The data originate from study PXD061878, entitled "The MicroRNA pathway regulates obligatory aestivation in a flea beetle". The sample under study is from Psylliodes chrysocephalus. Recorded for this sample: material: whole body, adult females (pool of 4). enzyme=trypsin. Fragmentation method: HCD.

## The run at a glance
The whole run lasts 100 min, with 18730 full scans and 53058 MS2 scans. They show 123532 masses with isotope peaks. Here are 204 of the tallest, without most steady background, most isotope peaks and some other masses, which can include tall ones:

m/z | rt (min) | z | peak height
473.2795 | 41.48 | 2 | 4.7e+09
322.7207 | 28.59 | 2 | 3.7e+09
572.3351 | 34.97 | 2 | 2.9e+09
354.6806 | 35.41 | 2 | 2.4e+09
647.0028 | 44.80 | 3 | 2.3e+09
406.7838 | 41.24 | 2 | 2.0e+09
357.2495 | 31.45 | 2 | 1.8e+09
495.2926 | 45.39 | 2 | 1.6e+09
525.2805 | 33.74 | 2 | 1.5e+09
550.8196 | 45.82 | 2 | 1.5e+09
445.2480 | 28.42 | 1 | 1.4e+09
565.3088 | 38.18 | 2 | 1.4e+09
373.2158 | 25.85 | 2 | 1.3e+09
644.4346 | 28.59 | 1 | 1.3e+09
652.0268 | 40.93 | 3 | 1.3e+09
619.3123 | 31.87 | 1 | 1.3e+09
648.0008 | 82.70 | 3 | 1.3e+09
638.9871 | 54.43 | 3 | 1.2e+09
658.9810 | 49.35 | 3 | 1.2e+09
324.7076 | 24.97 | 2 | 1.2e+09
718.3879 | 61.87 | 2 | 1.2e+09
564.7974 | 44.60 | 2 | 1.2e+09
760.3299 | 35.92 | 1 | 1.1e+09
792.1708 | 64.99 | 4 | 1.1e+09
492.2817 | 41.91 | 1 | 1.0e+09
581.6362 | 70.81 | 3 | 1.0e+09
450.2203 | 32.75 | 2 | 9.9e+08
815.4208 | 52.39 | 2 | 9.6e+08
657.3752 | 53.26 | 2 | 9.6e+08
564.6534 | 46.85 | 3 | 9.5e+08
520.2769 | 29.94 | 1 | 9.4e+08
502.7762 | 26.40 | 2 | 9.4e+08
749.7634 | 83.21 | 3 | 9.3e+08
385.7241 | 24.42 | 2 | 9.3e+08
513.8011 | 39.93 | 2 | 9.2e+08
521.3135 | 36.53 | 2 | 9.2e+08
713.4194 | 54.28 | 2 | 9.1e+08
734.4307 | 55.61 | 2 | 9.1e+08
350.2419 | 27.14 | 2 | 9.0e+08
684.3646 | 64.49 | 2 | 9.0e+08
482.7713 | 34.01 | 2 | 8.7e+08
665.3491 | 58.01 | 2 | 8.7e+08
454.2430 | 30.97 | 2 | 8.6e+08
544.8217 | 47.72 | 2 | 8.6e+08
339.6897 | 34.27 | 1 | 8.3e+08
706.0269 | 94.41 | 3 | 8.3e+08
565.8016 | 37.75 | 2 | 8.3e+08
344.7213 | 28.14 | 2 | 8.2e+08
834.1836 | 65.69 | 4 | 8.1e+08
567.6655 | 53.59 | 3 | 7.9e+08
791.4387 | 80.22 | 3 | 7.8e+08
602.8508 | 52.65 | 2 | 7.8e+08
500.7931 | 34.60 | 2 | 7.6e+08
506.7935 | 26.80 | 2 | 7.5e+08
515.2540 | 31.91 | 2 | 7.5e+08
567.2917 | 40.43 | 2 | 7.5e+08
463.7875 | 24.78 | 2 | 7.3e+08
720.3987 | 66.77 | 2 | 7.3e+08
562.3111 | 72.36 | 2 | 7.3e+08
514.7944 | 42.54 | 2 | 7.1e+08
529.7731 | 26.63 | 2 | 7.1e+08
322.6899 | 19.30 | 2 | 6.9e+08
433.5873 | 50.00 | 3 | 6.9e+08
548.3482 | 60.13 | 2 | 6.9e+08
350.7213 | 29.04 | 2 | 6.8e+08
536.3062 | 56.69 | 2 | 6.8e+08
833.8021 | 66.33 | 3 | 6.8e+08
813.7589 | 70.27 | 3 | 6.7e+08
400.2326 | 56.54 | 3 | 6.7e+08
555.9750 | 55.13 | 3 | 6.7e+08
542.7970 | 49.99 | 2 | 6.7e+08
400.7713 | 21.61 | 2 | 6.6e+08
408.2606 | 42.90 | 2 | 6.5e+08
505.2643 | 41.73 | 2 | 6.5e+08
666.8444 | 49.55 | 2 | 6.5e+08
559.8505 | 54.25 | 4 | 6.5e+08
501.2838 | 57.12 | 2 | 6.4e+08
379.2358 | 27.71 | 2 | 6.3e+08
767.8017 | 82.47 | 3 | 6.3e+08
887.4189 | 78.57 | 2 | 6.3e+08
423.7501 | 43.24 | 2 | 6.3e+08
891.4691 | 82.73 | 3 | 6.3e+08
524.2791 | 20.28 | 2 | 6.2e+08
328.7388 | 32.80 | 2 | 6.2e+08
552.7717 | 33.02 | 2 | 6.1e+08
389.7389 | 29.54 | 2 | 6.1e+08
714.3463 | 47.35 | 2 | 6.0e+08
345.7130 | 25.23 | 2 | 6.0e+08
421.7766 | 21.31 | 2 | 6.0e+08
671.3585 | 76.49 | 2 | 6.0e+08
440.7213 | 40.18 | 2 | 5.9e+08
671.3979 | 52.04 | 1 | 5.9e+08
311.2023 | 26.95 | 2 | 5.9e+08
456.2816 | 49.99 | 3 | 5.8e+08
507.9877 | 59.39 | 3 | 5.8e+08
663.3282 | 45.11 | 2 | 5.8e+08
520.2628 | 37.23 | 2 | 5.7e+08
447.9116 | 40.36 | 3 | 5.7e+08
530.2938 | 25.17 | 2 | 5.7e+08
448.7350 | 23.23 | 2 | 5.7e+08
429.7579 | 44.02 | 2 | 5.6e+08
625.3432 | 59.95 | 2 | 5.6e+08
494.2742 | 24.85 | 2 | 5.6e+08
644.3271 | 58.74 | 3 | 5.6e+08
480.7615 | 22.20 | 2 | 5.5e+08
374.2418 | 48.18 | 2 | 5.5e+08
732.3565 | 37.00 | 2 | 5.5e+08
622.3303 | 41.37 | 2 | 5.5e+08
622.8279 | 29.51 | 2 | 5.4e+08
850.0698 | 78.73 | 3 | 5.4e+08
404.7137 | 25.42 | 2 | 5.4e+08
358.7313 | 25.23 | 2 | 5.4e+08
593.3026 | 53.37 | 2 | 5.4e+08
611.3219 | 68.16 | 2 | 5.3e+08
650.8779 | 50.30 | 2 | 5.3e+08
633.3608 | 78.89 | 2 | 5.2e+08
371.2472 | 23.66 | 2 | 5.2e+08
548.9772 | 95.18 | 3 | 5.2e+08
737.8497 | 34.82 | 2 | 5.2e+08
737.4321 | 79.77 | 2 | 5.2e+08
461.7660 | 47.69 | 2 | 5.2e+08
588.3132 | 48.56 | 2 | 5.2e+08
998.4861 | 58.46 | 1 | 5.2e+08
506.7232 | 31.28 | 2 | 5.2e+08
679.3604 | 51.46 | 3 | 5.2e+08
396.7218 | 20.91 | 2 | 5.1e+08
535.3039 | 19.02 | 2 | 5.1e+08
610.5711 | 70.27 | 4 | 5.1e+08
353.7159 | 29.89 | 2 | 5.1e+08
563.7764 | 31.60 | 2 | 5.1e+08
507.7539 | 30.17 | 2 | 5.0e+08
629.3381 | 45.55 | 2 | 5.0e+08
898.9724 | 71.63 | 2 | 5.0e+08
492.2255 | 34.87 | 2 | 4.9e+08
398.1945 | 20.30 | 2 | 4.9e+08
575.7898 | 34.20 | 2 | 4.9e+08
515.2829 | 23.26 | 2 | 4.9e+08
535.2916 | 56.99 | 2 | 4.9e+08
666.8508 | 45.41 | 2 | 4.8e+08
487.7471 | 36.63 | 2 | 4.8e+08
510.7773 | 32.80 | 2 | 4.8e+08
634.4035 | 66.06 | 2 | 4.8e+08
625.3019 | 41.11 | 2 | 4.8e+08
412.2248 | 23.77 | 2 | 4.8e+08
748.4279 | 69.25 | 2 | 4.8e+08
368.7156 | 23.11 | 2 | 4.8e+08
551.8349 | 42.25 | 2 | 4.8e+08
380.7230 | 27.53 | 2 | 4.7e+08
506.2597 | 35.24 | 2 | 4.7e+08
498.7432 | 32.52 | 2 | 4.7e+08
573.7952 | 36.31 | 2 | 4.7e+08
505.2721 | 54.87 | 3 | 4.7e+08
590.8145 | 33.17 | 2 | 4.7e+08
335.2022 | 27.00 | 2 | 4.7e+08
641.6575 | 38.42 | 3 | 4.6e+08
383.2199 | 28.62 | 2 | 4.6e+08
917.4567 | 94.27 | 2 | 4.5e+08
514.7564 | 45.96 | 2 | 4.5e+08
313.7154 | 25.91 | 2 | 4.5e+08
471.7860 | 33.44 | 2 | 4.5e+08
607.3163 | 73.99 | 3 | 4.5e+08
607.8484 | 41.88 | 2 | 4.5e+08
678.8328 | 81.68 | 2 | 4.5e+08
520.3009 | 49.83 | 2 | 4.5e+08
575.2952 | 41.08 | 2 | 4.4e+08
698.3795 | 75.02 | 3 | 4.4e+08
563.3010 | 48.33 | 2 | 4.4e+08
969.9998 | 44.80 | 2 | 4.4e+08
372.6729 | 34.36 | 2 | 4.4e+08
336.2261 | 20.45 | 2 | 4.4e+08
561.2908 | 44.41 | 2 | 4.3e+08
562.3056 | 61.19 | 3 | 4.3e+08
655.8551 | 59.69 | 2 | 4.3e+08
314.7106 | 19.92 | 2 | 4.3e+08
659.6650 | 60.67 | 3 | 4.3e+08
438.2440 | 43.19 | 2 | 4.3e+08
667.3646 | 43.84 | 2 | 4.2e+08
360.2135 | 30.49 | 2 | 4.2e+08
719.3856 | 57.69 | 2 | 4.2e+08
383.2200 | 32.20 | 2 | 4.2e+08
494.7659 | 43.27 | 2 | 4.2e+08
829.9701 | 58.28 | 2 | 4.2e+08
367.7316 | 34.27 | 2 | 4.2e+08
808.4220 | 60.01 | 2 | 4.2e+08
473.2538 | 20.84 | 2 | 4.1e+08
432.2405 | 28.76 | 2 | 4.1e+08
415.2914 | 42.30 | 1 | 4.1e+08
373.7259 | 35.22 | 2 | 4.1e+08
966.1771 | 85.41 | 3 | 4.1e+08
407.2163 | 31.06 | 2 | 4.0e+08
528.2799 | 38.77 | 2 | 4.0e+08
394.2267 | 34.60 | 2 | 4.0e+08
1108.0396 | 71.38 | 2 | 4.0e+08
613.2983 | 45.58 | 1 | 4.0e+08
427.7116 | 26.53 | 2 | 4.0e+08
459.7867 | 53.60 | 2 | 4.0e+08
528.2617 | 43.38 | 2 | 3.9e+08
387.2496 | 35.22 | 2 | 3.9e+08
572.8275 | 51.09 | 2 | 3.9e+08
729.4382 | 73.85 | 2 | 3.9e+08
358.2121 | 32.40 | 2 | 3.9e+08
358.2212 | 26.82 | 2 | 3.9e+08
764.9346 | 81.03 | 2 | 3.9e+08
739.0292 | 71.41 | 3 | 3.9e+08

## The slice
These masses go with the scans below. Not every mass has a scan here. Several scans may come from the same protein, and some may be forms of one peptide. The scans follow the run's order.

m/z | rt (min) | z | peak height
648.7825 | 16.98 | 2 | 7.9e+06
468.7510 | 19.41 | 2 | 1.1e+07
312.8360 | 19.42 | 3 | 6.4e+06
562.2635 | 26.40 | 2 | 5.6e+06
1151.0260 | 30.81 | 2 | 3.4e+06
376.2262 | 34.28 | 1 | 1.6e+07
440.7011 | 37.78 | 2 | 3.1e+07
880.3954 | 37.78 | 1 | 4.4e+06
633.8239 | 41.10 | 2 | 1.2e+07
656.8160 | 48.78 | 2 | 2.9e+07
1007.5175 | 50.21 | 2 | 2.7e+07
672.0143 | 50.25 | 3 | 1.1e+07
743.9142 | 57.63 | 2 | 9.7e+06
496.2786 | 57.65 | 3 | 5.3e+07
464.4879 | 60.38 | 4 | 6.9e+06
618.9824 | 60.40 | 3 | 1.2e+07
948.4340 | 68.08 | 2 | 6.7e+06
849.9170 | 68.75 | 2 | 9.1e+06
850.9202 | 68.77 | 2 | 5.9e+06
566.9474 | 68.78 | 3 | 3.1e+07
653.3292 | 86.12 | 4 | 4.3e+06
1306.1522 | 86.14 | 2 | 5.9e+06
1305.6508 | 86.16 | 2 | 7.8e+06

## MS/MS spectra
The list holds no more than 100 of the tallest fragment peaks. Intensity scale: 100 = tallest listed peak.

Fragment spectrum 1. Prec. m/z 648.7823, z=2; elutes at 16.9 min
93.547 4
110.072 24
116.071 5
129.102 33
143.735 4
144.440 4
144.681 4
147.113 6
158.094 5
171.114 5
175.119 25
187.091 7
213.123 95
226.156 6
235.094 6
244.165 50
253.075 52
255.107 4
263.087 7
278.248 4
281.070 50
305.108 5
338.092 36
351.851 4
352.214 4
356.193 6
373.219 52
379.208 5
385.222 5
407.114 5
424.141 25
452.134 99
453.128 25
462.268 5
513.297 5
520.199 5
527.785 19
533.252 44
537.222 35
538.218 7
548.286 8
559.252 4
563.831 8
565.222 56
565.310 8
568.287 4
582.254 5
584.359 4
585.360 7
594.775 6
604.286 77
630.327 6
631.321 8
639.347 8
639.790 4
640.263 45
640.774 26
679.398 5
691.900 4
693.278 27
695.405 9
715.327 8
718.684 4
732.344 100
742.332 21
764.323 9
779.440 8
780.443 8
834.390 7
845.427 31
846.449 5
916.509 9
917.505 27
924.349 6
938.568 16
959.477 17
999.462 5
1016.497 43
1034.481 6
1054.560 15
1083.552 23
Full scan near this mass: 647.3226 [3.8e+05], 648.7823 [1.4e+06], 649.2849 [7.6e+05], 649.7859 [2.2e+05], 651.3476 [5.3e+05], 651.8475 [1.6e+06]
Possible peptides:
* C[Pyro-carbamidomethyl]HGNIQAC[Carbamidomethyl]PTR 75%
Protein: Chitin-binding type-2 domain-containing protein (PSYICH_LOCUS423, A0A9P0G6B8), if the peptide is right
Identified fragments:
y6 732.344
b4 452.134
y5 604.286
b5 565.222
a2 253.075
y3 373.219
b2 281.070
parent-NH3^2 640.263
y4 533.252
y9 1016.497
b3 338.092
a5 537.222
y7 845.427
b6 693.278
y1 175.119
a4 424.141
immonium H 110.072
y8 959.477
b7 764.323
y6-NH3 715.327
b8 924.349
y3-NH3 356.193
y9-NH3 999.462
y1-NH3 158.094

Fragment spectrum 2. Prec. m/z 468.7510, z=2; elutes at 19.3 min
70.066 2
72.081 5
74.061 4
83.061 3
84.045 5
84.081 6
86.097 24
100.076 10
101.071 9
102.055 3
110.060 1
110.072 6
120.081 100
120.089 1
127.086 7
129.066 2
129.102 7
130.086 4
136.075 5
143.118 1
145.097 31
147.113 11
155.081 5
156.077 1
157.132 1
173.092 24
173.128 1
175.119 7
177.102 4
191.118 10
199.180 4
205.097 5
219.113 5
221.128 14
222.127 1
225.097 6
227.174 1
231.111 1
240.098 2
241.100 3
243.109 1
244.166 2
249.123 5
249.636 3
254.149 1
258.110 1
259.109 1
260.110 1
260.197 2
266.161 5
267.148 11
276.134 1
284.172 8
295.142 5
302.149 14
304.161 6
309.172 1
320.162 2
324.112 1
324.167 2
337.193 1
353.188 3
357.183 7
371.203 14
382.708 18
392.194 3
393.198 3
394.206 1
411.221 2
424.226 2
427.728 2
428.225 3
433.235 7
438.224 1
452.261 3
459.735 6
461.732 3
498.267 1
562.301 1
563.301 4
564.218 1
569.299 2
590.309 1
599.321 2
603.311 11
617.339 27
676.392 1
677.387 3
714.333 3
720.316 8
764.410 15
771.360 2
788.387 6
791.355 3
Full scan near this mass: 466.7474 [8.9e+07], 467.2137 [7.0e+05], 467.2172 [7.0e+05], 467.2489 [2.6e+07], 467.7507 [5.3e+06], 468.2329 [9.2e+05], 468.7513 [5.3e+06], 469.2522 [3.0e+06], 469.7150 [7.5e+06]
Possible peptides:
* ATFFVSHK 99%
Protein: Chitin-binding type-2 domain-containing protein (PSYICH_LOCUS423, A0A9P0G6B8)
Identified fragments:
immonium F 120.081
a2 145.097
y5 617.339
b2 173.092
y6^2 382.708
y6 764.410
y3 371.203
b3-H2O 302.149
int TF-CO 221.128
y1 147.113
y2-NH3 267.148
y2 284.172
y1-H2O 129.102
y7^2 433.235
immonium K-NH3 84.081
int SH 225.097
immonium H 110.072
b2-H2O 155.081
int TF 249.123
immonium V 72.081
y2-H2O 266.161
int FF 295.142
immonium T 74.061
y1-NH3 130.086
y4-H2O 452.261
y7-H2O^2 424.226
int VSH 324.167
b3 320.162
int TF-H2O 231.111
y5^2 309.172

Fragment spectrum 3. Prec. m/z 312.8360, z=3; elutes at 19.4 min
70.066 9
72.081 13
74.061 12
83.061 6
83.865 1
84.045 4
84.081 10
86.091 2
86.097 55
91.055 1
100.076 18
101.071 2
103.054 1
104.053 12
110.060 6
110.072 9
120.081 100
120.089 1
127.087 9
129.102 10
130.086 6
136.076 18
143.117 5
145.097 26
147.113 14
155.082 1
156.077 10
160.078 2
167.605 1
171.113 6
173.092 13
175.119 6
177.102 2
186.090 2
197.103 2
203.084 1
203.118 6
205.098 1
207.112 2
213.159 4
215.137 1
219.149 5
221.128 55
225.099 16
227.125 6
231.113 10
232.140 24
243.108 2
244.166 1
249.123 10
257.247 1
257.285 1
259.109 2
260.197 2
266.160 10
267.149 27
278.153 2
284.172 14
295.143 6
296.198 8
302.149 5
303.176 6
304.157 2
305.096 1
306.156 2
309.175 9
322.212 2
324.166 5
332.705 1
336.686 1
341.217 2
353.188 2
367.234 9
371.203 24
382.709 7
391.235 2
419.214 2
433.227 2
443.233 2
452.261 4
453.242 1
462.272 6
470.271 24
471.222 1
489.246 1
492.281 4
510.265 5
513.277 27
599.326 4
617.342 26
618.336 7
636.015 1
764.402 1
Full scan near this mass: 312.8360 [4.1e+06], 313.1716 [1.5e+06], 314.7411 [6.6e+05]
Same neutral mass as scan 2, in a different charge state and at about the same time. The peaks in common include that scan's y1, y2, y3, y5, y5^2, y6, y6^2 and y7^2.
Possible peptides:
* ATFFVSHK 99%
Protein: Chitin-binding type-2 domain-containing protein (PSYICH_LOCUS423, A0A9P0G6B8)
Identified fragments:
immonium F 120.081
int TF-CO 221.128
y2-NH3 267.149
a2 145.097
y5 617.342
y3 371.203
y4 470.271
int SH 225.099
y2 284.172
y1 147.113
immonium V 72.081
b2 173.092
y1^2 74.061
int TF 249.123
immonium K-NH3 84.081
int TF-H2O 231.113
y1-H2O 129.102
y2-H2O 266.160
immonium H 110.072
y5^2 309.175
y6^2 382.709
int FF 295.143
y4-NH3^2 227.125
y1-NH3 130.086
b3-H2O 302.149
int VSH 324.166
y4-H2O 452.261
y5-H2O 599.326
y3-H2O 353.188
int VSH-H2O 306.156
int SH-CO 197.103
y3-H2O^2 177.102
y7^2 433.227
y4-NH3 453.242
b2-H2O 155.082
y6 764.402

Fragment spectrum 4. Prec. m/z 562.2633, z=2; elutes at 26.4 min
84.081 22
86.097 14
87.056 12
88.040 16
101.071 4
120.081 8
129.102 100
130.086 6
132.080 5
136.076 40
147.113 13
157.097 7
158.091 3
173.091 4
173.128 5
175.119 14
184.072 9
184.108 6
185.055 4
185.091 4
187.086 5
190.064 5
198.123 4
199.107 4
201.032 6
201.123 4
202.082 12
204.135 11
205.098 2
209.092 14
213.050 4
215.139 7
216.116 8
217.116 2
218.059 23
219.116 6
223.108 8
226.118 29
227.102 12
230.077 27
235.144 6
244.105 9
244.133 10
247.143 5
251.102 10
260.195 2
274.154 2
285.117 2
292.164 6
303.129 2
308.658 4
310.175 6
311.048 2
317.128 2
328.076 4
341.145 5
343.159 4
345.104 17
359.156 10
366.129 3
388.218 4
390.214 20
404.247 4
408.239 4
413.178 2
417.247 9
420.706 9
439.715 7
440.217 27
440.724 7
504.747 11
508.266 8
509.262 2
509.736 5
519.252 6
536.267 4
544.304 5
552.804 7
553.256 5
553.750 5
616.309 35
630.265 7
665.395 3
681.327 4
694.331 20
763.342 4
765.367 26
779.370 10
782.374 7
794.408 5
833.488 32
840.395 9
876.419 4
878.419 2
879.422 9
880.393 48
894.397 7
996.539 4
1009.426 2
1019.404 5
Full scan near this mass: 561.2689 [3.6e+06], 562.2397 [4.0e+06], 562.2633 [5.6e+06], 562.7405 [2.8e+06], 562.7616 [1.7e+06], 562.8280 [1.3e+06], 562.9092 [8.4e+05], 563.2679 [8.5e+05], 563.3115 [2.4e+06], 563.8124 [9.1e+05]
Possible peptides:
* DKDAGEWFR 99%
Protein: Chitin-binding type-2 domain-containing protein (PSYICH_LOCUS423, A0A9P0G6B8)
Identified fragments:
y7 880.393
b2-H2O 226.118
y6 765.367
immonium K-NH3 84.081
y5 694.331
a1 88.040
y1 175.119
b2-NH3 227.102
y8^2 504.747
b3 359.156
immonium F 120.081
y3 508.266
parent-H2O^2 553.256
parent-NH3^2 553.750
b3-H2O 341.145
y1-NH3 158.091
Likely interfering peptide: NDDYPEWGK (2+), giving y1 147.113, y2 204.135, b2 230.077, b3 345.104, y3 390.214, y4 519.252, y5 616.309, y6 779.370, y7 894.397, y8 1009.426

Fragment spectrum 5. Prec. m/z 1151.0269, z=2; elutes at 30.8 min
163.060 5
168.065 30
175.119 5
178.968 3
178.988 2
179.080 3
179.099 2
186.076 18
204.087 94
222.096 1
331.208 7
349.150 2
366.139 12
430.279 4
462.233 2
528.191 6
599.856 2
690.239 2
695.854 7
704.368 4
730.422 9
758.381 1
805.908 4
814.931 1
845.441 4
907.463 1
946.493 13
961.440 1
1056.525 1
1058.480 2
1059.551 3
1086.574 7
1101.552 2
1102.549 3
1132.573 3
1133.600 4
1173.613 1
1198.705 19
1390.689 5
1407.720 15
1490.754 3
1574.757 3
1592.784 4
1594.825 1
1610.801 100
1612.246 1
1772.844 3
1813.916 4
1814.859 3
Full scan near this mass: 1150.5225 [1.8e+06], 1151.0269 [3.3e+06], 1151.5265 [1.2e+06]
Possible peptides:
* YAN[Glycan:HexNAc2Hex3]ITDNSVVGVR with an M+1 precursor 90%
Protein: Chitin-binding type-2 domain-containing protein (PSYICH_LOCUS423, A0A9P0G6B8)
Identified fragments:
Y1 1610.801
HexNAc 204.087
HexNAc-2H2O 168.065
HexNAc-H2O 186.076
Y0 1407.720
y9 946.493
HexHexNAc 366.139
y7 730.422
y3 331.208
Hex2HexNAc 528.191
y1 175.119
Y0^2 704.368
y8 845.441
y4 430.279
Y1^2 805.908
b4 462.233
b3 349.150
y11 1173.613

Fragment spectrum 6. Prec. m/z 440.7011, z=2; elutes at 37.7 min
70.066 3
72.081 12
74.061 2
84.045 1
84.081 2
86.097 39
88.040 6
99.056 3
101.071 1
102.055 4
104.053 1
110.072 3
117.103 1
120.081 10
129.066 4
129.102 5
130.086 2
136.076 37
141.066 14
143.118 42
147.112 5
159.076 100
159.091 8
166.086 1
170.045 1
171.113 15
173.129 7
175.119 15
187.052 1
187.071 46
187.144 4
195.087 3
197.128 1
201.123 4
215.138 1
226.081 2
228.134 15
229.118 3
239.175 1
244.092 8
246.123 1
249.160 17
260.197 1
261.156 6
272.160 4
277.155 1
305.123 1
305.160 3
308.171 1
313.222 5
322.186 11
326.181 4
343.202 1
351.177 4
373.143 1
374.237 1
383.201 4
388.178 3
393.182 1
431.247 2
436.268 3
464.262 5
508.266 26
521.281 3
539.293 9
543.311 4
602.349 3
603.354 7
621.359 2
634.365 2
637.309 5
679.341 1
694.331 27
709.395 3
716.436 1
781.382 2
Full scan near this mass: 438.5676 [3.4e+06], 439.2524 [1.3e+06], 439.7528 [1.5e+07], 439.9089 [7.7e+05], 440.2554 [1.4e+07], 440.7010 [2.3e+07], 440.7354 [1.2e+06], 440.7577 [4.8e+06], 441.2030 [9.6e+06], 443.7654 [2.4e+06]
Against scan 4, the neutral mass is about 243.12 Da lighter. Shared peaks include that scan's y1, y3 and y5.
Possible peptides:
* DAGEWFR 95%
Protein: Chitin-binding type-2 domain-containing protein (PSYICH_LOCUS423, A0A9P0G6B8)
Identified fragments:
a2 159.076
b2 187.071
y5 694.331
y3 508.266
y1 175.119
y2 322.186
immonium F 120.081
b3 244.092
immonium W 159.091
a1 88.040
y4 637.309
immonium E 102.055
int AG 129.066
y2-NH3 305.160
b3-H2O 226.081
immonium E-H2O 84.045
int AG-CO 101.071

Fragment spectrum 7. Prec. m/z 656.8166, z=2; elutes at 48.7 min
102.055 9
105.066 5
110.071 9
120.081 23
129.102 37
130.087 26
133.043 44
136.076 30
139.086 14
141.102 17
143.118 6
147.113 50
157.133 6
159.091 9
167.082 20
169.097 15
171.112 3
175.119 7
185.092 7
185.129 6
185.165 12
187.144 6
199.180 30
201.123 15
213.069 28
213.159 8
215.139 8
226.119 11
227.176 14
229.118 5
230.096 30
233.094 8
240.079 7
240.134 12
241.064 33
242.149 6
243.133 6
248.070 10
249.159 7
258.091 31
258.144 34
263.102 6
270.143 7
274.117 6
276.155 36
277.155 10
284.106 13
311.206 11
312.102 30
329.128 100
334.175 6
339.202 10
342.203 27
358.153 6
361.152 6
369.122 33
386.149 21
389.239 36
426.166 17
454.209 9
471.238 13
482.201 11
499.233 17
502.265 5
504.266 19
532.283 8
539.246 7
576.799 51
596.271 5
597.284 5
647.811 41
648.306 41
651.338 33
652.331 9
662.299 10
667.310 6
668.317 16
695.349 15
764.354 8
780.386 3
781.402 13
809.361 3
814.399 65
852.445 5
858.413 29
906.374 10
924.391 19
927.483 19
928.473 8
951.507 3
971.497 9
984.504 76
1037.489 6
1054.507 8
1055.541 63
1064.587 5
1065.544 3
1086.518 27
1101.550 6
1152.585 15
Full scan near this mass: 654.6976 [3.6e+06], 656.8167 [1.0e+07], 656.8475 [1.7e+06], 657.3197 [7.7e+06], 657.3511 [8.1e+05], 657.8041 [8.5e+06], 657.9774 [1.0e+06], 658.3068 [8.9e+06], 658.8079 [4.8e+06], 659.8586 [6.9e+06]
Possible peptides:
* C[Carbamidomethyl]PAGLYFDIEK 99%
Protein: Chitin-binding type-2 domain-containing protein (PSYICH_LOCUS423, A0A9P0G6B8)
Identified fragments:
b3 329.128
y8 984.504
y6 814.399
y9 1055.541
y10^2 576.799
y1 147.113
a1 133.043
parent-NH3^2 648.306
parent-H2O^2 647.811
y1-H2O 129.102
y3 389.239
y2 276.155
y2-H2O 258.144
y5 651.338
b2 258.091
immonium Y 136.076
a2 230.096
y1-NH3 130.087
immonium F 120.081
b4 386.149
b8 924.391
y4 504.266
y7 927.483
int YFD 426.166
int PA-CO 141.102
b5 499.233
int PA 169.097
y10 1152.585
int DI-CO 201.123
a5 471.238
int PAG 226.119
b6 662.299
b8-H2O 906.374
int PAGL 339.202
int LY 277.155
immonium E 102.055
int IE-CO 215.139
int LY-CO 249.159
int LYFD 539.246
b2-H2O 240.079
int AGL 242.149
int GLY 334.175
int IE 243.133
a4 358.153
int GL-CO 143.118
int FD 263.102
int DI 229.118
int PAGLY 502.265
int GL 171.112
b7 809.361

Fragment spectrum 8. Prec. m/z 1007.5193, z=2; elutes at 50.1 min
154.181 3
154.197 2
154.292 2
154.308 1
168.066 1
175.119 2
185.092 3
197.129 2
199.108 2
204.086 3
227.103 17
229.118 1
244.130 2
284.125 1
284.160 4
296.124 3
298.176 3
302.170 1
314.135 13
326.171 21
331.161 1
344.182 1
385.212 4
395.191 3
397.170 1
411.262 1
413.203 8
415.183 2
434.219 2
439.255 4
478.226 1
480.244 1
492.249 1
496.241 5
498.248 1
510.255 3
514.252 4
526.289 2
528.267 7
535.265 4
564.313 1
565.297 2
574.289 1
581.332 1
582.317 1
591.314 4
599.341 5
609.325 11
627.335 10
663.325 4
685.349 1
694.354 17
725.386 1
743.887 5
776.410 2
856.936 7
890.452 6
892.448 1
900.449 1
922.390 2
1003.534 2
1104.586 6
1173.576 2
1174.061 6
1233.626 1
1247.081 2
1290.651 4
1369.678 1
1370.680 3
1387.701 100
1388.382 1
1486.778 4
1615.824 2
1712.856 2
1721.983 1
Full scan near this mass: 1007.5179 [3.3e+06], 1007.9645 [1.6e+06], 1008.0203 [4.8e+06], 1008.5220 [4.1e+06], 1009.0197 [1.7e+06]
Possible peptides:
* LTSPEVPGETINLQTC[Carbamidomethyl]VR 99%
Protein: Chitin-binding type-2 domain-containing protein (PSYICH_LOCUS423, A0A9P0G6B8)
Identified fragments:
y12 1387.701
int PEV 326.171
int PE 227.103
y12^2 694.354
int SPE 314.135
b6-H2O 609.325
b6 627.335
int SPEV 413.203
b5 528.267
y15^2 856.936
y9 1104.586
y7 890.452
y13^2 743.887
a6 599.341
b3-H2O 284.160
y5 663.325
y11 1290.651
y13 1486.778
y4 535.265
int SPE-H2O 296.124
y12-NH3 1370.680
b5-H2O 510.255
int SP 185.092
b2-H2O 197.129
y1 175.119
y6 776.410
y8 1003.534
int PE-CO 199.108
y15 1712.856
int TSPE 415.183
y3 434.219
y14 1615.824
int PGE 284.125
y10 1233.626
int EV 229.118
b3 302.170
y16^2 900.449
int PEVPG 480.244
y12-H2O^2 685.349
b9-H2O 892.448
int ETI 344.182

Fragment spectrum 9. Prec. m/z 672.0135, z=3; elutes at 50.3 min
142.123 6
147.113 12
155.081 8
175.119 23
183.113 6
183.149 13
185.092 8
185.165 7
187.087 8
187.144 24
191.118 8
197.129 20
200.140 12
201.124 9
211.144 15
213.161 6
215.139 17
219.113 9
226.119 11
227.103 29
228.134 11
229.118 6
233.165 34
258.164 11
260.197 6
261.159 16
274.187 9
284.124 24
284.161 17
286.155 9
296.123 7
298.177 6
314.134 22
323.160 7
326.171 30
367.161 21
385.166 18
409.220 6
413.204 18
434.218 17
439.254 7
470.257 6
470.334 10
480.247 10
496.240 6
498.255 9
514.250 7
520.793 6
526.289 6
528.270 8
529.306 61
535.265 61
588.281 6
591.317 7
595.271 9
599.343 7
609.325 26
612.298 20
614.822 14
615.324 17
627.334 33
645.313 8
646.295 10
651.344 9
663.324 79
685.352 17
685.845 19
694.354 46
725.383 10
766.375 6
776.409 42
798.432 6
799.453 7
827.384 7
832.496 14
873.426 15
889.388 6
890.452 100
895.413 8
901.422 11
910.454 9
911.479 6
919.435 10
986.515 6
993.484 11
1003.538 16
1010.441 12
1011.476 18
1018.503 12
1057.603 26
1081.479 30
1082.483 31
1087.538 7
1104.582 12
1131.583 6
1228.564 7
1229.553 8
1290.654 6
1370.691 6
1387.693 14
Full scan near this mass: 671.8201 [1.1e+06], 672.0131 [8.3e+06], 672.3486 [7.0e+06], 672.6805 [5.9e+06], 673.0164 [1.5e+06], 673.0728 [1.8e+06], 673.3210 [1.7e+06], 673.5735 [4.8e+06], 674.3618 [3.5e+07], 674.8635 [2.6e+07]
Same neutral mass as scan 8, at another charge and at about the same time. Recurring here: scan 8's y5, y6, y7, y8, y9, y11, y12 and y12^2.
Possible peptides:
* LTSPEVPGETINLQTC[Carbamidomethyl]VR 99%
Protein: Chitin-binding type-2 domain-containing protein (PSYICH_LOCUS423, A0A9P0G6B8)
Identified fragments:
y7 890.452
y5 663.324
y4 535.265
y12^2 694.354
y6 776.409
b6 627.334
int PEV 326.171
int PE 227.103
b6-H2O 609.325
a2 187.144
int PGE 284.124
y1 175.119
int SPE 314.134
int PGETIN 612.298
b2-H2O 197.129
y12-NH3^2 685.845
int SPEV 413.204
b2 215.139
y3 434.218
b3-H2O 284.161
y12-H2O^2 685.352
y8 1003.538
y7-NH3 873.426
y12 1387.693
int IN-CO 200.140
y9 1104.582
int IN 228.134
b10-H2O 993.484
y5-NH3 646.295
int PEVPG 480.247
int EV-CO 201.124
b9 910.454
int PGETI 498.255
y2 274.187
int PG 155.081
int SP 185.092
y5-H2O 645.313
b5 528.270
a6 599.343
int SPE-H2O 296.123
y5-H2O^2 323.160
y11 1290.654
int EV 229.118
y8-NH3 986.515

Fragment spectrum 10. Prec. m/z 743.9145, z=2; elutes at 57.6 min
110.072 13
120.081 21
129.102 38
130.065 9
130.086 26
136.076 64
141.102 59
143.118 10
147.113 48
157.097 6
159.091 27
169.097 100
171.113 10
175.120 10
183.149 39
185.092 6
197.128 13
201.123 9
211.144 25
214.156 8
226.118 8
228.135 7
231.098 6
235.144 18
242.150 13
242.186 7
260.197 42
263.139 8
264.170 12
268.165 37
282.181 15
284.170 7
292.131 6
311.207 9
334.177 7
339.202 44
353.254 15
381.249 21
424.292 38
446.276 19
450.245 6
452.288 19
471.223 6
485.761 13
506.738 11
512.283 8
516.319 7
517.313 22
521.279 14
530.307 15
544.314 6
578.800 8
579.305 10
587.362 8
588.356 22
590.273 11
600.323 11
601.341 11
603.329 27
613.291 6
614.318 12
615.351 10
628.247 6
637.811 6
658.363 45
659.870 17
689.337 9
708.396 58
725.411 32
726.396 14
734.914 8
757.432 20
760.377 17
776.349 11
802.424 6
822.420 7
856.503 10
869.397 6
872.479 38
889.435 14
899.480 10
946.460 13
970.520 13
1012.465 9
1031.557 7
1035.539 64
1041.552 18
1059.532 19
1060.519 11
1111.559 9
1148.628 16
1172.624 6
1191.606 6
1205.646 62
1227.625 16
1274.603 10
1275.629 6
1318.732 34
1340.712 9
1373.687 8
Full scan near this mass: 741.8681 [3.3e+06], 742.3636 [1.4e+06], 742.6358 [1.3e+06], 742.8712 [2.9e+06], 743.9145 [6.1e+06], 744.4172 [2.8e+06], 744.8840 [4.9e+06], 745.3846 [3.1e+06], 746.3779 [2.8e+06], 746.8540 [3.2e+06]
Possible peptides:
* APLGLYFHAAWLK 99%
Protein: Chitin-binding type-2 domain-containing protein (PSYICH_LOCUS423, A0A9P0G6B8)
Identified fragments:
b2 169.097
y8 1035.539
immonium Y 136.076
y10 1205.646
a2 141.102
y12^2 708.396
y1 147.113
b4 339.202
y2 260.197
int PL-CO 183.149
y1-H2O 129.102
a5 424.292
y7 872.479
int PLG 268.165
y11 1318.732
y6 725.411
immonium W 159.091
y10^2 603.329
y1-NH3 130.086
int PL 211.144
y5 588.356
y4 517.313
int PLGL 381.249
immonium F 120.081
y3 446.276
b5 452.288
b10 1041.552
y11^2 659.870
b11 1227.625
y9 1148.628
b3 282.181
b10^2 521.279
b9 970.520
immonium H 110.072
b9^2 485.761
b3-H2O 264.170
b11^2 614.318
int LG-CO 143.118
b6 615.351
int LG 171.113
b8 899.480
b12 1340.712
a4 311.207
parent-H2O^2 734.914
y2-H2O 242.186
int GLY 334.177
int PLGLY 544.314
b8^2 450.245
Likely interfering peptide: VYPIVDHTYDAVVVGAGGAGLR (3+), giving y1 175.120, b2 263.139, y6 530.307, y7 601.341, y8 658.363, y9 757.432, y10 856.503, b11 1274.603

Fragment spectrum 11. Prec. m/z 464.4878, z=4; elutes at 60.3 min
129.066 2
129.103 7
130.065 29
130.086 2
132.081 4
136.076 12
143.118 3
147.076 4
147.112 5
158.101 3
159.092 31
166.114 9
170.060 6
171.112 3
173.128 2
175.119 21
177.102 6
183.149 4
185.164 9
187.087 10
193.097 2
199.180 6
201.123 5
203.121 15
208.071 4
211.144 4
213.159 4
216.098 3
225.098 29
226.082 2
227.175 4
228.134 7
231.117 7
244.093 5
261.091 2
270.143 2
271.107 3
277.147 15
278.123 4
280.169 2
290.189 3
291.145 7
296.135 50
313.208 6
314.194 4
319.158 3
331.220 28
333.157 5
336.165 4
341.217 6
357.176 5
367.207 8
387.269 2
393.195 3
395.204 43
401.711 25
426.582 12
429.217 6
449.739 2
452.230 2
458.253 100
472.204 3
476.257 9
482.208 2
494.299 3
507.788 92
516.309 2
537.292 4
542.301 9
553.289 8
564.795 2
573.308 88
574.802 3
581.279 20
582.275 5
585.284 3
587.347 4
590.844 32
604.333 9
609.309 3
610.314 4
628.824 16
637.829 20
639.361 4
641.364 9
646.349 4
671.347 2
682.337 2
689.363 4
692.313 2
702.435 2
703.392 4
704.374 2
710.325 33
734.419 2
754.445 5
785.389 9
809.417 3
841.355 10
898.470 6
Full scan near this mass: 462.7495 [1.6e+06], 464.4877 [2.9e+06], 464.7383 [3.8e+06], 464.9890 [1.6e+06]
Possible peptides:
* SHAVWEMVLNELDRR 99%
Protein: Chitin-binding type-2 domain-containing protein (PSYICH_LOCUS423, A0A9P0G6B8)
Identified fragments:
y7^2 458.253
y8^2 507.788
y9^2 573.308
b3 296.135
b4 395.204
b6 710.325
immonium W 159.092
b2 225.098
y2 331.220
y6^2 401.711
y1 175.119
y10^2 637.829
b5 581.279
y10-H2O^2 628.824
int MV-CO 203.121
y6-NH3 785.389
y4-NH3 542.301
y2^2 166.114
int VL-CO 185.164
a4 367.207
a5 553.289
b5^2 291.145
int MV 231.117
int LN 228.134
y3-NH3 429.217
y2-H2O 313.208
y7-NH3 898.470
int LNE 357.176
int NE 244.093
y2-NH3 314.194
int VL 213.159
b3-H2O 278.123
int AV-CO 143.118
int NE-CO 216.098
y6-NH3^2 393.195
int AV 171.112
int NELD 472.204
int NE-H2O 226.082
y4^2 280.169
y5-NH3 671.347
b6-H2O 692.313
int EM 261.091
y9-NH3^2 564.795
y7-NH3^2 449.739

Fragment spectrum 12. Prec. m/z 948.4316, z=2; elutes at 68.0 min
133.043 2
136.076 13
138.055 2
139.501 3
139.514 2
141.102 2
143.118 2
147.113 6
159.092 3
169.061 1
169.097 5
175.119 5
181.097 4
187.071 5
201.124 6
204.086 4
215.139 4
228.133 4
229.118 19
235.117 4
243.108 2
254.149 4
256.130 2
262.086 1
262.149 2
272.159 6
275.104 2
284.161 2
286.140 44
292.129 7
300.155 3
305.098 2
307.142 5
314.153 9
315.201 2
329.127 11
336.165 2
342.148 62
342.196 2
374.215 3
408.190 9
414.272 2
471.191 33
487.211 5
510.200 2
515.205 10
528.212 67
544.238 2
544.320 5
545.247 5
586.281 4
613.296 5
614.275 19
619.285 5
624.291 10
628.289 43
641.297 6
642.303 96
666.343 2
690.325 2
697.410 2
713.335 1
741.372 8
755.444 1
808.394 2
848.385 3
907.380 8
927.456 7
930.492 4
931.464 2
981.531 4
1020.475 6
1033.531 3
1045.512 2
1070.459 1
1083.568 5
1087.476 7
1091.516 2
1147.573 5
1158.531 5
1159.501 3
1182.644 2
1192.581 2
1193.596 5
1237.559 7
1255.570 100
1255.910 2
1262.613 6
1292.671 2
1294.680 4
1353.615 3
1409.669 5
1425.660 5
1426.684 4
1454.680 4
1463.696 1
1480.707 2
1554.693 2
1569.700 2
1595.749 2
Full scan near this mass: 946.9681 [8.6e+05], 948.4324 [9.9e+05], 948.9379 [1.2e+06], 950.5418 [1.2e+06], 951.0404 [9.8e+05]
Possible peptides:
* C[Pyro-carbamidomethyl]VVEGIPAC[Carbamidomethyl]WVPHTC[Carbamidomethyl]K 70%
Protein: Chitin-binding type-2 domain-containing protein (PSYICH_LOCUS423, A0A9P0G6B8), if the peptide is right
Identified fragments:
y10 1255.570
y5 642.303
b5 528.212
b3 342.148
int VEG 286.140
y10^2 628.289
b4 471.191
int VE 229.118
int PAC[Carbamidomethyl]WV 614.275
int PAC[Carbamidomethyl] 329.127
int PAC[Carbamidomethyl]W 515.205
y5-H2O 624.291
y3 408.190
a3 314.153
y6 741.372
y8 1087.476
y7 927.456
y10-H2O 1237.559
y1 147.113
int VE-CO 201.124
b6 641.297
int EG 187.071
y4 545.247
y9 1158.531
y2 307.142
a6 613.296
y10-H2O^2 619.285
y12 1425.660
int PA 169.097
int PH 235.117
int EGI 300.155
immonium W 159.092
y8^2 544.238
b5-H2O 510.200
int PA-CO 141.102
immonium C(cam) 133.043
int PHT 336.165
int TC[Carbamidomethyl] 262.086
y12^2 713.335
y8-NH3 1070.459
int EG-H2O 169.061

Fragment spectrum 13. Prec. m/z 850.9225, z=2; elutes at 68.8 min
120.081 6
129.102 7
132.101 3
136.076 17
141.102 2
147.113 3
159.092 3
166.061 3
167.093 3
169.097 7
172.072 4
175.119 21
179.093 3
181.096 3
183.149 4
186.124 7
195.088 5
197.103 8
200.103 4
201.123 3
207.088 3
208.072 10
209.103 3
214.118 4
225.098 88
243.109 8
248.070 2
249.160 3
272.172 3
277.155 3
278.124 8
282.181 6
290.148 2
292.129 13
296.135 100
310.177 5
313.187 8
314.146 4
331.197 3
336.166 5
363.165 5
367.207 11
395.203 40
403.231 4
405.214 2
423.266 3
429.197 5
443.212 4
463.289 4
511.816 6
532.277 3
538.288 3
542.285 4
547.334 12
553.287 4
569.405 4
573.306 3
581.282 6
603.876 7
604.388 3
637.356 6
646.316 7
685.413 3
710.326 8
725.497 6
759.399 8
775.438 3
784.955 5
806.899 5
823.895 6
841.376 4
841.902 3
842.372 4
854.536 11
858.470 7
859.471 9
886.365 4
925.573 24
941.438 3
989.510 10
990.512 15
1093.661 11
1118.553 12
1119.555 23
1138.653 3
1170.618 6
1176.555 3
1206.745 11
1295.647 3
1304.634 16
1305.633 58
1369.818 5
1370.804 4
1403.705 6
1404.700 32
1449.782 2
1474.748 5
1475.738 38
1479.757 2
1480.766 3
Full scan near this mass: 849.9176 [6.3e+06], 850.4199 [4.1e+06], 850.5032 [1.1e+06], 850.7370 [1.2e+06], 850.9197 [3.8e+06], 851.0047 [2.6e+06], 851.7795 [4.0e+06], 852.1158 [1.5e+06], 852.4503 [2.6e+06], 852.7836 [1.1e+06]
Possible peptides:
* SHAVWEMVLNELDR with an M+2 precursor 99%
Protein: Chitin-binding type-2 domain-containing protein (PSYICH_LOCUS423, A0A9P0G6B8)
Identified fragments:
b3 296.135
b2 225.098
y10 iso1 1305.633
b4 395.203
y11 iso1 1404.700
y9 iso1 1119.555
y1 175.119
y10 1304.634
y8 iso1 990.512
y9 1118.553
a4 367.207
y8 989.510
y7 iso1 859.471
a2 197.103
y6 759.399
b3-H2O 278.124
b6 710.326
y7 858.470
y5 646.316
y11 1403.705
b5 581.282
y12 1474.748
b7 iso1 842.372
b7 841.376
a5 553.287
y3 403.231
b2-H2O 207.088
immonium W 159.092
y4 532.277
y2 290.148

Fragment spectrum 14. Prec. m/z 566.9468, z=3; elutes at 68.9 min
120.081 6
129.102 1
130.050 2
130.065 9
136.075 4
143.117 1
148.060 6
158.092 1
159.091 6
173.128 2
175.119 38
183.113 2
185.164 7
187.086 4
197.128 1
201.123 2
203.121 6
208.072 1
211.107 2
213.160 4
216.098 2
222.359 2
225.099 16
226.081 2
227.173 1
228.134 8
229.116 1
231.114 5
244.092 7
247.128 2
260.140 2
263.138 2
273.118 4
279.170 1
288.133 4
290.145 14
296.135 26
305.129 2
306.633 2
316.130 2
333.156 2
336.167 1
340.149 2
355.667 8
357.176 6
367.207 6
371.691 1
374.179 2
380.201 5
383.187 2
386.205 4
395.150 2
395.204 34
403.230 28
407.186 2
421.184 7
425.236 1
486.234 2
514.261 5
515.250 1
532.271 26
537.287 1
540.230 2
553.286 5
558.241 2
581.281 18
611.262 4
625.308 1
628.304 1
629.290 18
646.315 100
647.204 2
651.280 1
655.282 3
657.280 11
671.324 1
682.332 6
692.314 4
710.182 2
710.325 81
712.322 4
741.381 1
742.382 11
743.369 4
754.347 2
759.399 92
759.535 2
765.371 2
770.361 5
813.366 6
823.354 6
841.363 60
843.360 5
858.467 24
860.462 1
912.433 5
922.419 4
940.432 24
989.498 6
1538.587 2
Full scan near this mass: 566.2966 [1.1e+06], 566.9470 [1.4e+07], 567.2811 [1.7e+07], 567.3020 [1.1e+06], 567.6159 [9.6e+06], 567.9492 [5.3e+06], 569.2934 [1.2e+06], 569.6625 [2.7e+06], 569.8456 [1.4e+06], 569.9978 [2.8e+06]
Compared with scan 11, this peptide measures about 156.10 Da lighter. Shared peaks include scan 11's b2, b3, b4, b5, b6 and y1. Shifted by that mass, divided by the ion's charge: scan 11's y7^2 to 380.201 (y6^2 here).
Possible peptides:
* SHAVWEMVLNELDR 99%
Protein: Chitin-binding type-2 domain-containing protein (PSYICH_LOCUS423, A0A9P0G6B8)
Identified fragments:
y5 646.315
y6 759.399
b6 710.325
b7 841.363
y1 175.119
b4 395.204
y3 403.230
b3 296.135
y4 532.271
b8 940.432
y7 858.467
y5-NH3 629.290
b5 581.281
b2 225.099
y2 290.145
int LN 228.134
b6^2 355.667
b7^2 421.184
int VL-CO 185.164
int NE 244.092
a6 682.332
b7-H2O 823.354
a7 813.366
y8 989.498
int LNE 357.176
immonium W 159.091
int MV-CO 203.121
a4 367.207
y4-H2O 514.261
a5 553.286
a8 912.433
y6^2 380.201
int MV 231.114
b6-H2O 692.314
int WE-CO 288.133
y2-NH3 273.118
int VL 213.160
b8-H2O 922.419
y3-NH3 386.205
int LD-CO 201.123
int AVWE 486.234
int WE 316.130
b13-NH3^2 754.347
int NE-CO 216.098
int NE-H2O 226.081
y4-NH3 515.250
y5-H2O 628.304
y6-H2O 741.381
y6-NH3^2 371.691
y1-NH3 158.092
int LD 229.116

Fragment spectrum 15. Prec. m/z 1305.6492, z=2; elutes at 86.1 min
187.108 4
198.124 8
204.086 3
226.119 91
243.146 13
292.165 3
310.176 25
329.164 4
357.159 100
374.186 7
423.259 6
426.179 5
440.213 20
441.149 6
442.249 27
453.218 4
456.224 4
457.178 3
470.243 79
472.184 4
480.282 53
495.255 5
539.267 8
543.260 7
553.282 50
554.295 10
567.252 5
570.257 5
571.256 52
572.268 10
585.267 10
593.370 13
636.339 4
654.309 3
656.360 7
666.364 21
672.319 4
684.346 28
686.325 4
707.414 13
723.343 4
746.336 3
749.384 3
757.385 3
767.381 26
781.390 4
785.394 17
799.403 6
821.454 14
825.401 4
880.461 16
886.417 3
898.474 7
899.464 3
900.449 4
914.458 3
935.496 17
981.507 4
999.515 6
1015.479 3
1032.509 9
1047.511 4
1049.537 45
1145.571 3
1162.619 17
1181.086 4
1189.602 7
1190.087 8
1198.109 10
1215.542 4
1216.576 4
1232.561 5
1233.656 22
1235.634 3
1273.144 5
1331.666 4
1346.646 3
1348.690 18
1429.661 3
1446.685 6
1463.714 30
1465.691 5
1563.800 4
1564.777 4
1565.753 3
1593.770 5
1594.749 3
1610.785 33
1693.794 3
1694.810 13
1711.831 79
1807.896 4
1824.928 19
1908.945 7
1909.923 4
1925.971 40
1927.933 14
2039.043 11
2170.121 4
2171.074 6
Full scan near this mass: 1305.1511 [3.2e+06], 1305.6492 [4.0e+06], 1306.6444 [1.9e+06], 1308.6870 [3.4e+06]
Possible peptides:
* DVPQMITITFDDAINNNNIGLYK with an M+1 precursor 99%
Protein: Chitin-binding type-2 domain-containing protein (PSYICH_LOCUS423, A0A9P0G6B8)
Identified fragments:
int PQM 357.159
int PQ 226.119
int PQMI 470.243
y15 1711.831
y4 480.282
b5 571.256
y9 1049.537
y17 1925.971
y14 1610.785
y13 1463.714
b6 684.346
b7-H2O 767.381
y2 310.176
y11 1233.656
b4 440.213
y16 1824.928
y12 1348.690
y10 1162.619
b7 785.394
y8 935.496
b8-H2O 880.461
y7 821.454
y6 707.414
y15-NH3 1694.810
y5 593.370
y18 2039.043
y21^2 1198.109
y9-NH3 1032.509
int PQ-CO 198.124
y21-NH3^2 1189.602
b8 898.474
y17-NH3 1908.945
a5 543.260
b9 999.515
y3 423.259
y13-NH3 1446.685
y14-NH3 1593.770
int INNN 456.224
b9-H2O 981.507
y12-NH3 1331.666
y19 2170.121
a2 187.108
y16-NH3 1807.896
y13-H2O^2 723.343
b13-H2O 1429.661
int NNNN 457.178
y2-H2O 292.165
y15-H2O 1693.794

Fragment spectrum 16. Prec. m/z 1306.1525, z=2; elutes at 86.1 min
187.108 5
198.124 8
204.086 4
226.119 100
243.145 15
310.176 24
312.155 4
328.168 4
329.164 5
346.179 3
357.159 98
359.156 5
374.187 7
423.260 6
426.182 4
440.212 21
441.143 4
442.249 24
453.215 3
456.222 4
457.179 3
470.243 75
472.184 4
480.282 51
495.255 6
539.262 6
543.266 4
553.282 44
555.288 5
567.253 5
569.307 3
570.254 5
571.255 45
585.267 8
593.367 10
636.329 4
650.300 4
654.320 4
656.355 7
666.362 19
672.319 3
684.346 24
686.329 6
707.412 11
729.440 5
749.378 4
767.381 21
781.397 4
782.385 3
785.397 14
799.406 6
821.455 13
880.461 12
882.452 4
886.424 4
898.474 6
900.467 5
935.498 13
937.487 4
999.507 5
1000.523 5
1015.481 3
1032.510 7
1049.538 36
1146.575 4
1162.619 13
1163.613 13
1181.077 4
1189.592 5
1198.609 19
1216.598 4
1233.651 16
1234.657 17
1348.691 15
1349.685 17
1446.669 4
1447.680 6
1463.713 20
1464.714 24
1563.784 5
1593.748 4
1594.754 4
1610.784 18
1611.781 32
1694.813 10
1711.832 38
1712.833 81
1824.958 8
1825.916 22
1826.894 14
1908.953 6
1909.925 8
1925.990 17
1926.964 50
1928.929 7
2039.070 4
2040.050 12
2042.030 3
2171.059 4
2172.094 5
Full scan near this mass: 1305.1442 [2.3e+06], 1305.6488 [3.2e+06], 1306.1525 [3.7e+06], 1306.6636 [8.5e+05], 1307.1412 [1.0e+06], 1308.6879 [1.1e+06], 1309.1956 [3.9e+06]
Possible peptides:
* DVPQMITITFDDAINNNNIGLYK with an M+2 precursor 98%
Protein: Chitin-binding type-2 domain-containing protein (PSYICH_LOCUS423, A0A9P0G6B8)
Identified fragments:
int PQM 357.159
y15 iso1 1712.833
int PQMI 470.243
y4 480.282
b5 571.255
y15 1711.832
y9 1049.538
y14 iso1 1611.781
y13 iso1 1464.714
b6 684.346
y2 310.176
b7-H2O 767.381
b4 440.212
y13 1463.713
y14 1610.784
y11 iso1 1234.657
y12 iso1 1349.685
y17 1925.990
y11 1233.651
y12 1348.691
b7 785.397
y10 iso1 1163.613
y10 1162.619
y8 935.498
y7 821.455
b8-H2O 880.461
y6 707.412
y5 593.367
y15-NH3 1694.813
y9-NH3 1032.510
b8 898.474
y3 423.260
b13 1447.680
y17-NH3 1908.953
b9 999.507
y21-NH3^2 1189.592
a2 187.108
y18 2039.070
b3 312.155
y14-NH3 iso1 1594.754
int INNN 456.222
y13-NH3 1446.669
y14-NH3 1593.748
int MIT-H2O 328.168
b10 1146.575
int MIT 346.179
int NNNN 457.179

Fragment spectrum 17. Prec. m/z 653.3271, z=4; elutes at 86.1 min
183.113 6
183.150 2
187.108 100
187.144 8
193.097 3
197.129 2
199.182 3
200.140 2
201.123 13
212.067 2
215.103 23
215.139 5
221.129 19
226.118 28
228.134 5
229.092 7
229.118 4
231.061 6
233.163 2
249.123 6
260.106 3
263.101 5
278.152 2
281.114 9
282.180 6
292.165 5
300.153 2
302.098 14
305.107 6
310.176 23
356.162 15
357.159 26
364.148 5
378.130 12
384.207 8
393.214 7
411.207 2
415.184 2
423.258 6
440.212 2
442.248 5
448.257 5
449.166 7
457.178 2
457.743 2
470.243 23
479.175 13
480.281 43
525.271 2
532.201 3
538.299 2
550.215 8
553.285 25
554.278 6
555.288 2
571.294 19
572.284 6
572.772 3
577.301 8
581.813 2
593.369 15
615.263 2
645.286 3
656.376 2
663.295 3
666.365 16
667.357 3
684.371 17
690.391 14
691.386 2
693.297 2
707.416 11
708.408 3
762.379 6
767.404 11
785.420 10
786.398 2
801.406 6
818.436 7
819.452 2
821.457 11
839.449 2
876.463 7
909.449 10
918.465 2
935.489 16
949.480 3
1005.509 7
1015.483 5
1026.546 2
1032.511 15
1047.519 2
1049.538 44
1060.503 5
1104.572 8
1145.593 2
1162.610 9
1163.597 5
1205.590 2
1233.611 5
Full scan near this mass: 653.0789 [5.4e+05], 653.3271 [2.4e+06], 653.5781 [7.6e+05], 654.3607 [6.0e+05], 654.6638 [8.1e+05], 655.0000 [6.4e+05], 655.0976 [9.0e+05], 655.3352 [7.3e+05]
Possible peptides:
* DVPQMITITFDDAINNNNIGLYK with an M+1 precursor 98%
Protein: Chitin-binding type-2 domain-containing protein (PSYICH_LOCUS423, A0A9P0G6B8)
Identified fragments:
a2 187.108
y9 1049.538
y4 480.281
int PQM 357.159
y2 310.176
int PQMI 470.243
b2 215.103
int PQMIT 571.294
int PQMITI 684.371
y8 935.489
y9-NH3 1032.511
y5 593.369
y6-NH3 690.391
int DDA 302.098
int TFDD 479.175
int FDD 378.130
y6 707.416
y7 821.457
y10 1162.610
int FDDA 449.166
y3 423.258
int TFD 364.148
y2-H2O 292.165
b4 440.212
int NNNN 457.178
y10-NH3 1145.593
y10^2 581.813
y8-NH3 918.465
y9^2 525.271
int DDAI 415.184
int DAI 300.153

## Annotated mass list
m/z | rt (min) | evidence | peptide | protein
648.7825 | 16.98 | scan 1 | C[Pyro-carbamidomethyl]HGNIQAC[Carbamidomethyl]PTR (uncertain) | Chitin-binding type-2 domain-containing protein (A0A9P0G6B8), if the peptide is right
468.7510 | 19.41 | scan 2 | ATFFVSHK | Chitin-binding type-2 domain-containing protein (A0A9P0G6B8)
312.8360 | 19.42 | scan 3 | ATFFVSHK | Chitin-binding type-2 domain-containing protein (A0A9P0G6B8)
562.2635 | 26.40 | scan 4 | DKDAGEWFR | Chitin-binding type-2 domain-containing protein (A0A9P0G6B8)
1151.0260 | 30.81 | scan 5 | YAN[Glycan:HexNAc2Hex3]ITDNSVVGVR with an M+1 precursor | Chitin-binding type-2 domain-containing protein (A0A9P0G6B8)
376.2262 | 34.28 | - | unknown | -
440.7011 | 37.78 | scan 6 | DAGEWFR | Chitin-binding type-2 domain-containing protein (A0A9P0G6B8)
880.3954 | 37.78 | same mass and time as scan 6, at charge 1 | DAGEWFR | Chitin-binding type-2 domain-containing protein (A0A9P0G6B8)
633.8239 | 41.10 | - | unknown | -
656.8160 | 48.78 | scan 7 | C[Carbamidomethyl]PAGLYFDIEK | Chitin-binding type-2 domain-containing protein (A0A9P0G6B8)
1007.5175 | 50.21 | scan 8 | LTSPEVPGETINLQTC[Carbamidomethyl]VR | Chitin-binding type-2 domain-containing protein (A0A9P0G6B8)
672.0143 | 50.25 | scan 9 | LTSPEVPGETINLQTC[Carbamidomethyl]VR | Chitin-binding type-2 domain-containing protein (A0A9P0G6B8)
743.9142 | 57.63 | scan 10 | APLGLYFHAAWLK | Chitin-binding type-2 domain-containing protein (A0A9P0G6B8)
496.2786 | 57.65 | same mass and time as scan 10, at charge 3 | APLGLYFHAAWLK | Chitin-binding type-2 domain-containing protein (A0A9P0G6B8)
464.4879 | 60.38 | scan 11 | SHAVWEMVLNELDRR | Chitin-binding type-2 domain-containing protein (A0A9P0G6B8)
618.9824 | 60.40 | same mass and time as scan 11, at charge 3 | SHAVWEMVLNELDRR | Chitin-binding type-2 domain-containing protein (A0A9P0G6B8)
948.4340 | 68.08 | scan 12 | C[Pyro-carbamidomethyl]VVEGIPAC[Carbamidomethyl]WVPHTC[Carbamidomethyl]K (uncertain) | Chitin-binding type-2 domain-containing protein (A0A9P0G6B8), if the peptide is right
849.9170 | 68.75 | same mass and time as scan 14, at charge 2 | SHAVWEMVLNELDR | Chitin-binding type-2 domain-containing protein (A0A9P0G6B8)
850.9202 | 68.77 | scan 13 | SHAVWEMVLNELDR with an M+2 precursor | Chitin-binding type-2 domain-containing protein (A0A9P0G6B8)
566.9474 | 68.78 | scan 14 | SHAVWEMVLNELDR | Chitin-binding type-2 domain-containing protein (A0A9P0G6B8)
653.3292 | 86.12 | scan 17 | DVPQMITITFDDAINNNNIGLYK with an M+1 precursor | Chitin-binding type-2 domain-containing protein (A0A9P0G6B8)
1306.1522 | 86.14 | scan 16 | DVPQMITITFDDAINNNNIGLYK with an M+2 precursor | Chitin-binding type-2 domain-containing protein (A0A9P0G6B8)
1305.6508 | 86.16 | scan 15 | DVPQMITITFDDAINNNNIGLYK with an M+1 precursor | Chitin-binding type-2 domain-containing protein (A0A9P0G6B8)

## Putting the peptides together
- Scans 2, 3, 4, 5, 6, 7, 8, 9, 10, 11, 13, 14, 15, 16 and 17: 10 peptides of Chitin-binding type-2 domain-containing protein (PSYICH_LOCUS423, A0A9P0G6B8). These scans cover residues 42-50, 75-85, 190-212, 229-236, 289-301, 360-374, 418-430 and 500-517 of its 534 residues. Scans 1 and 12 may belong here too.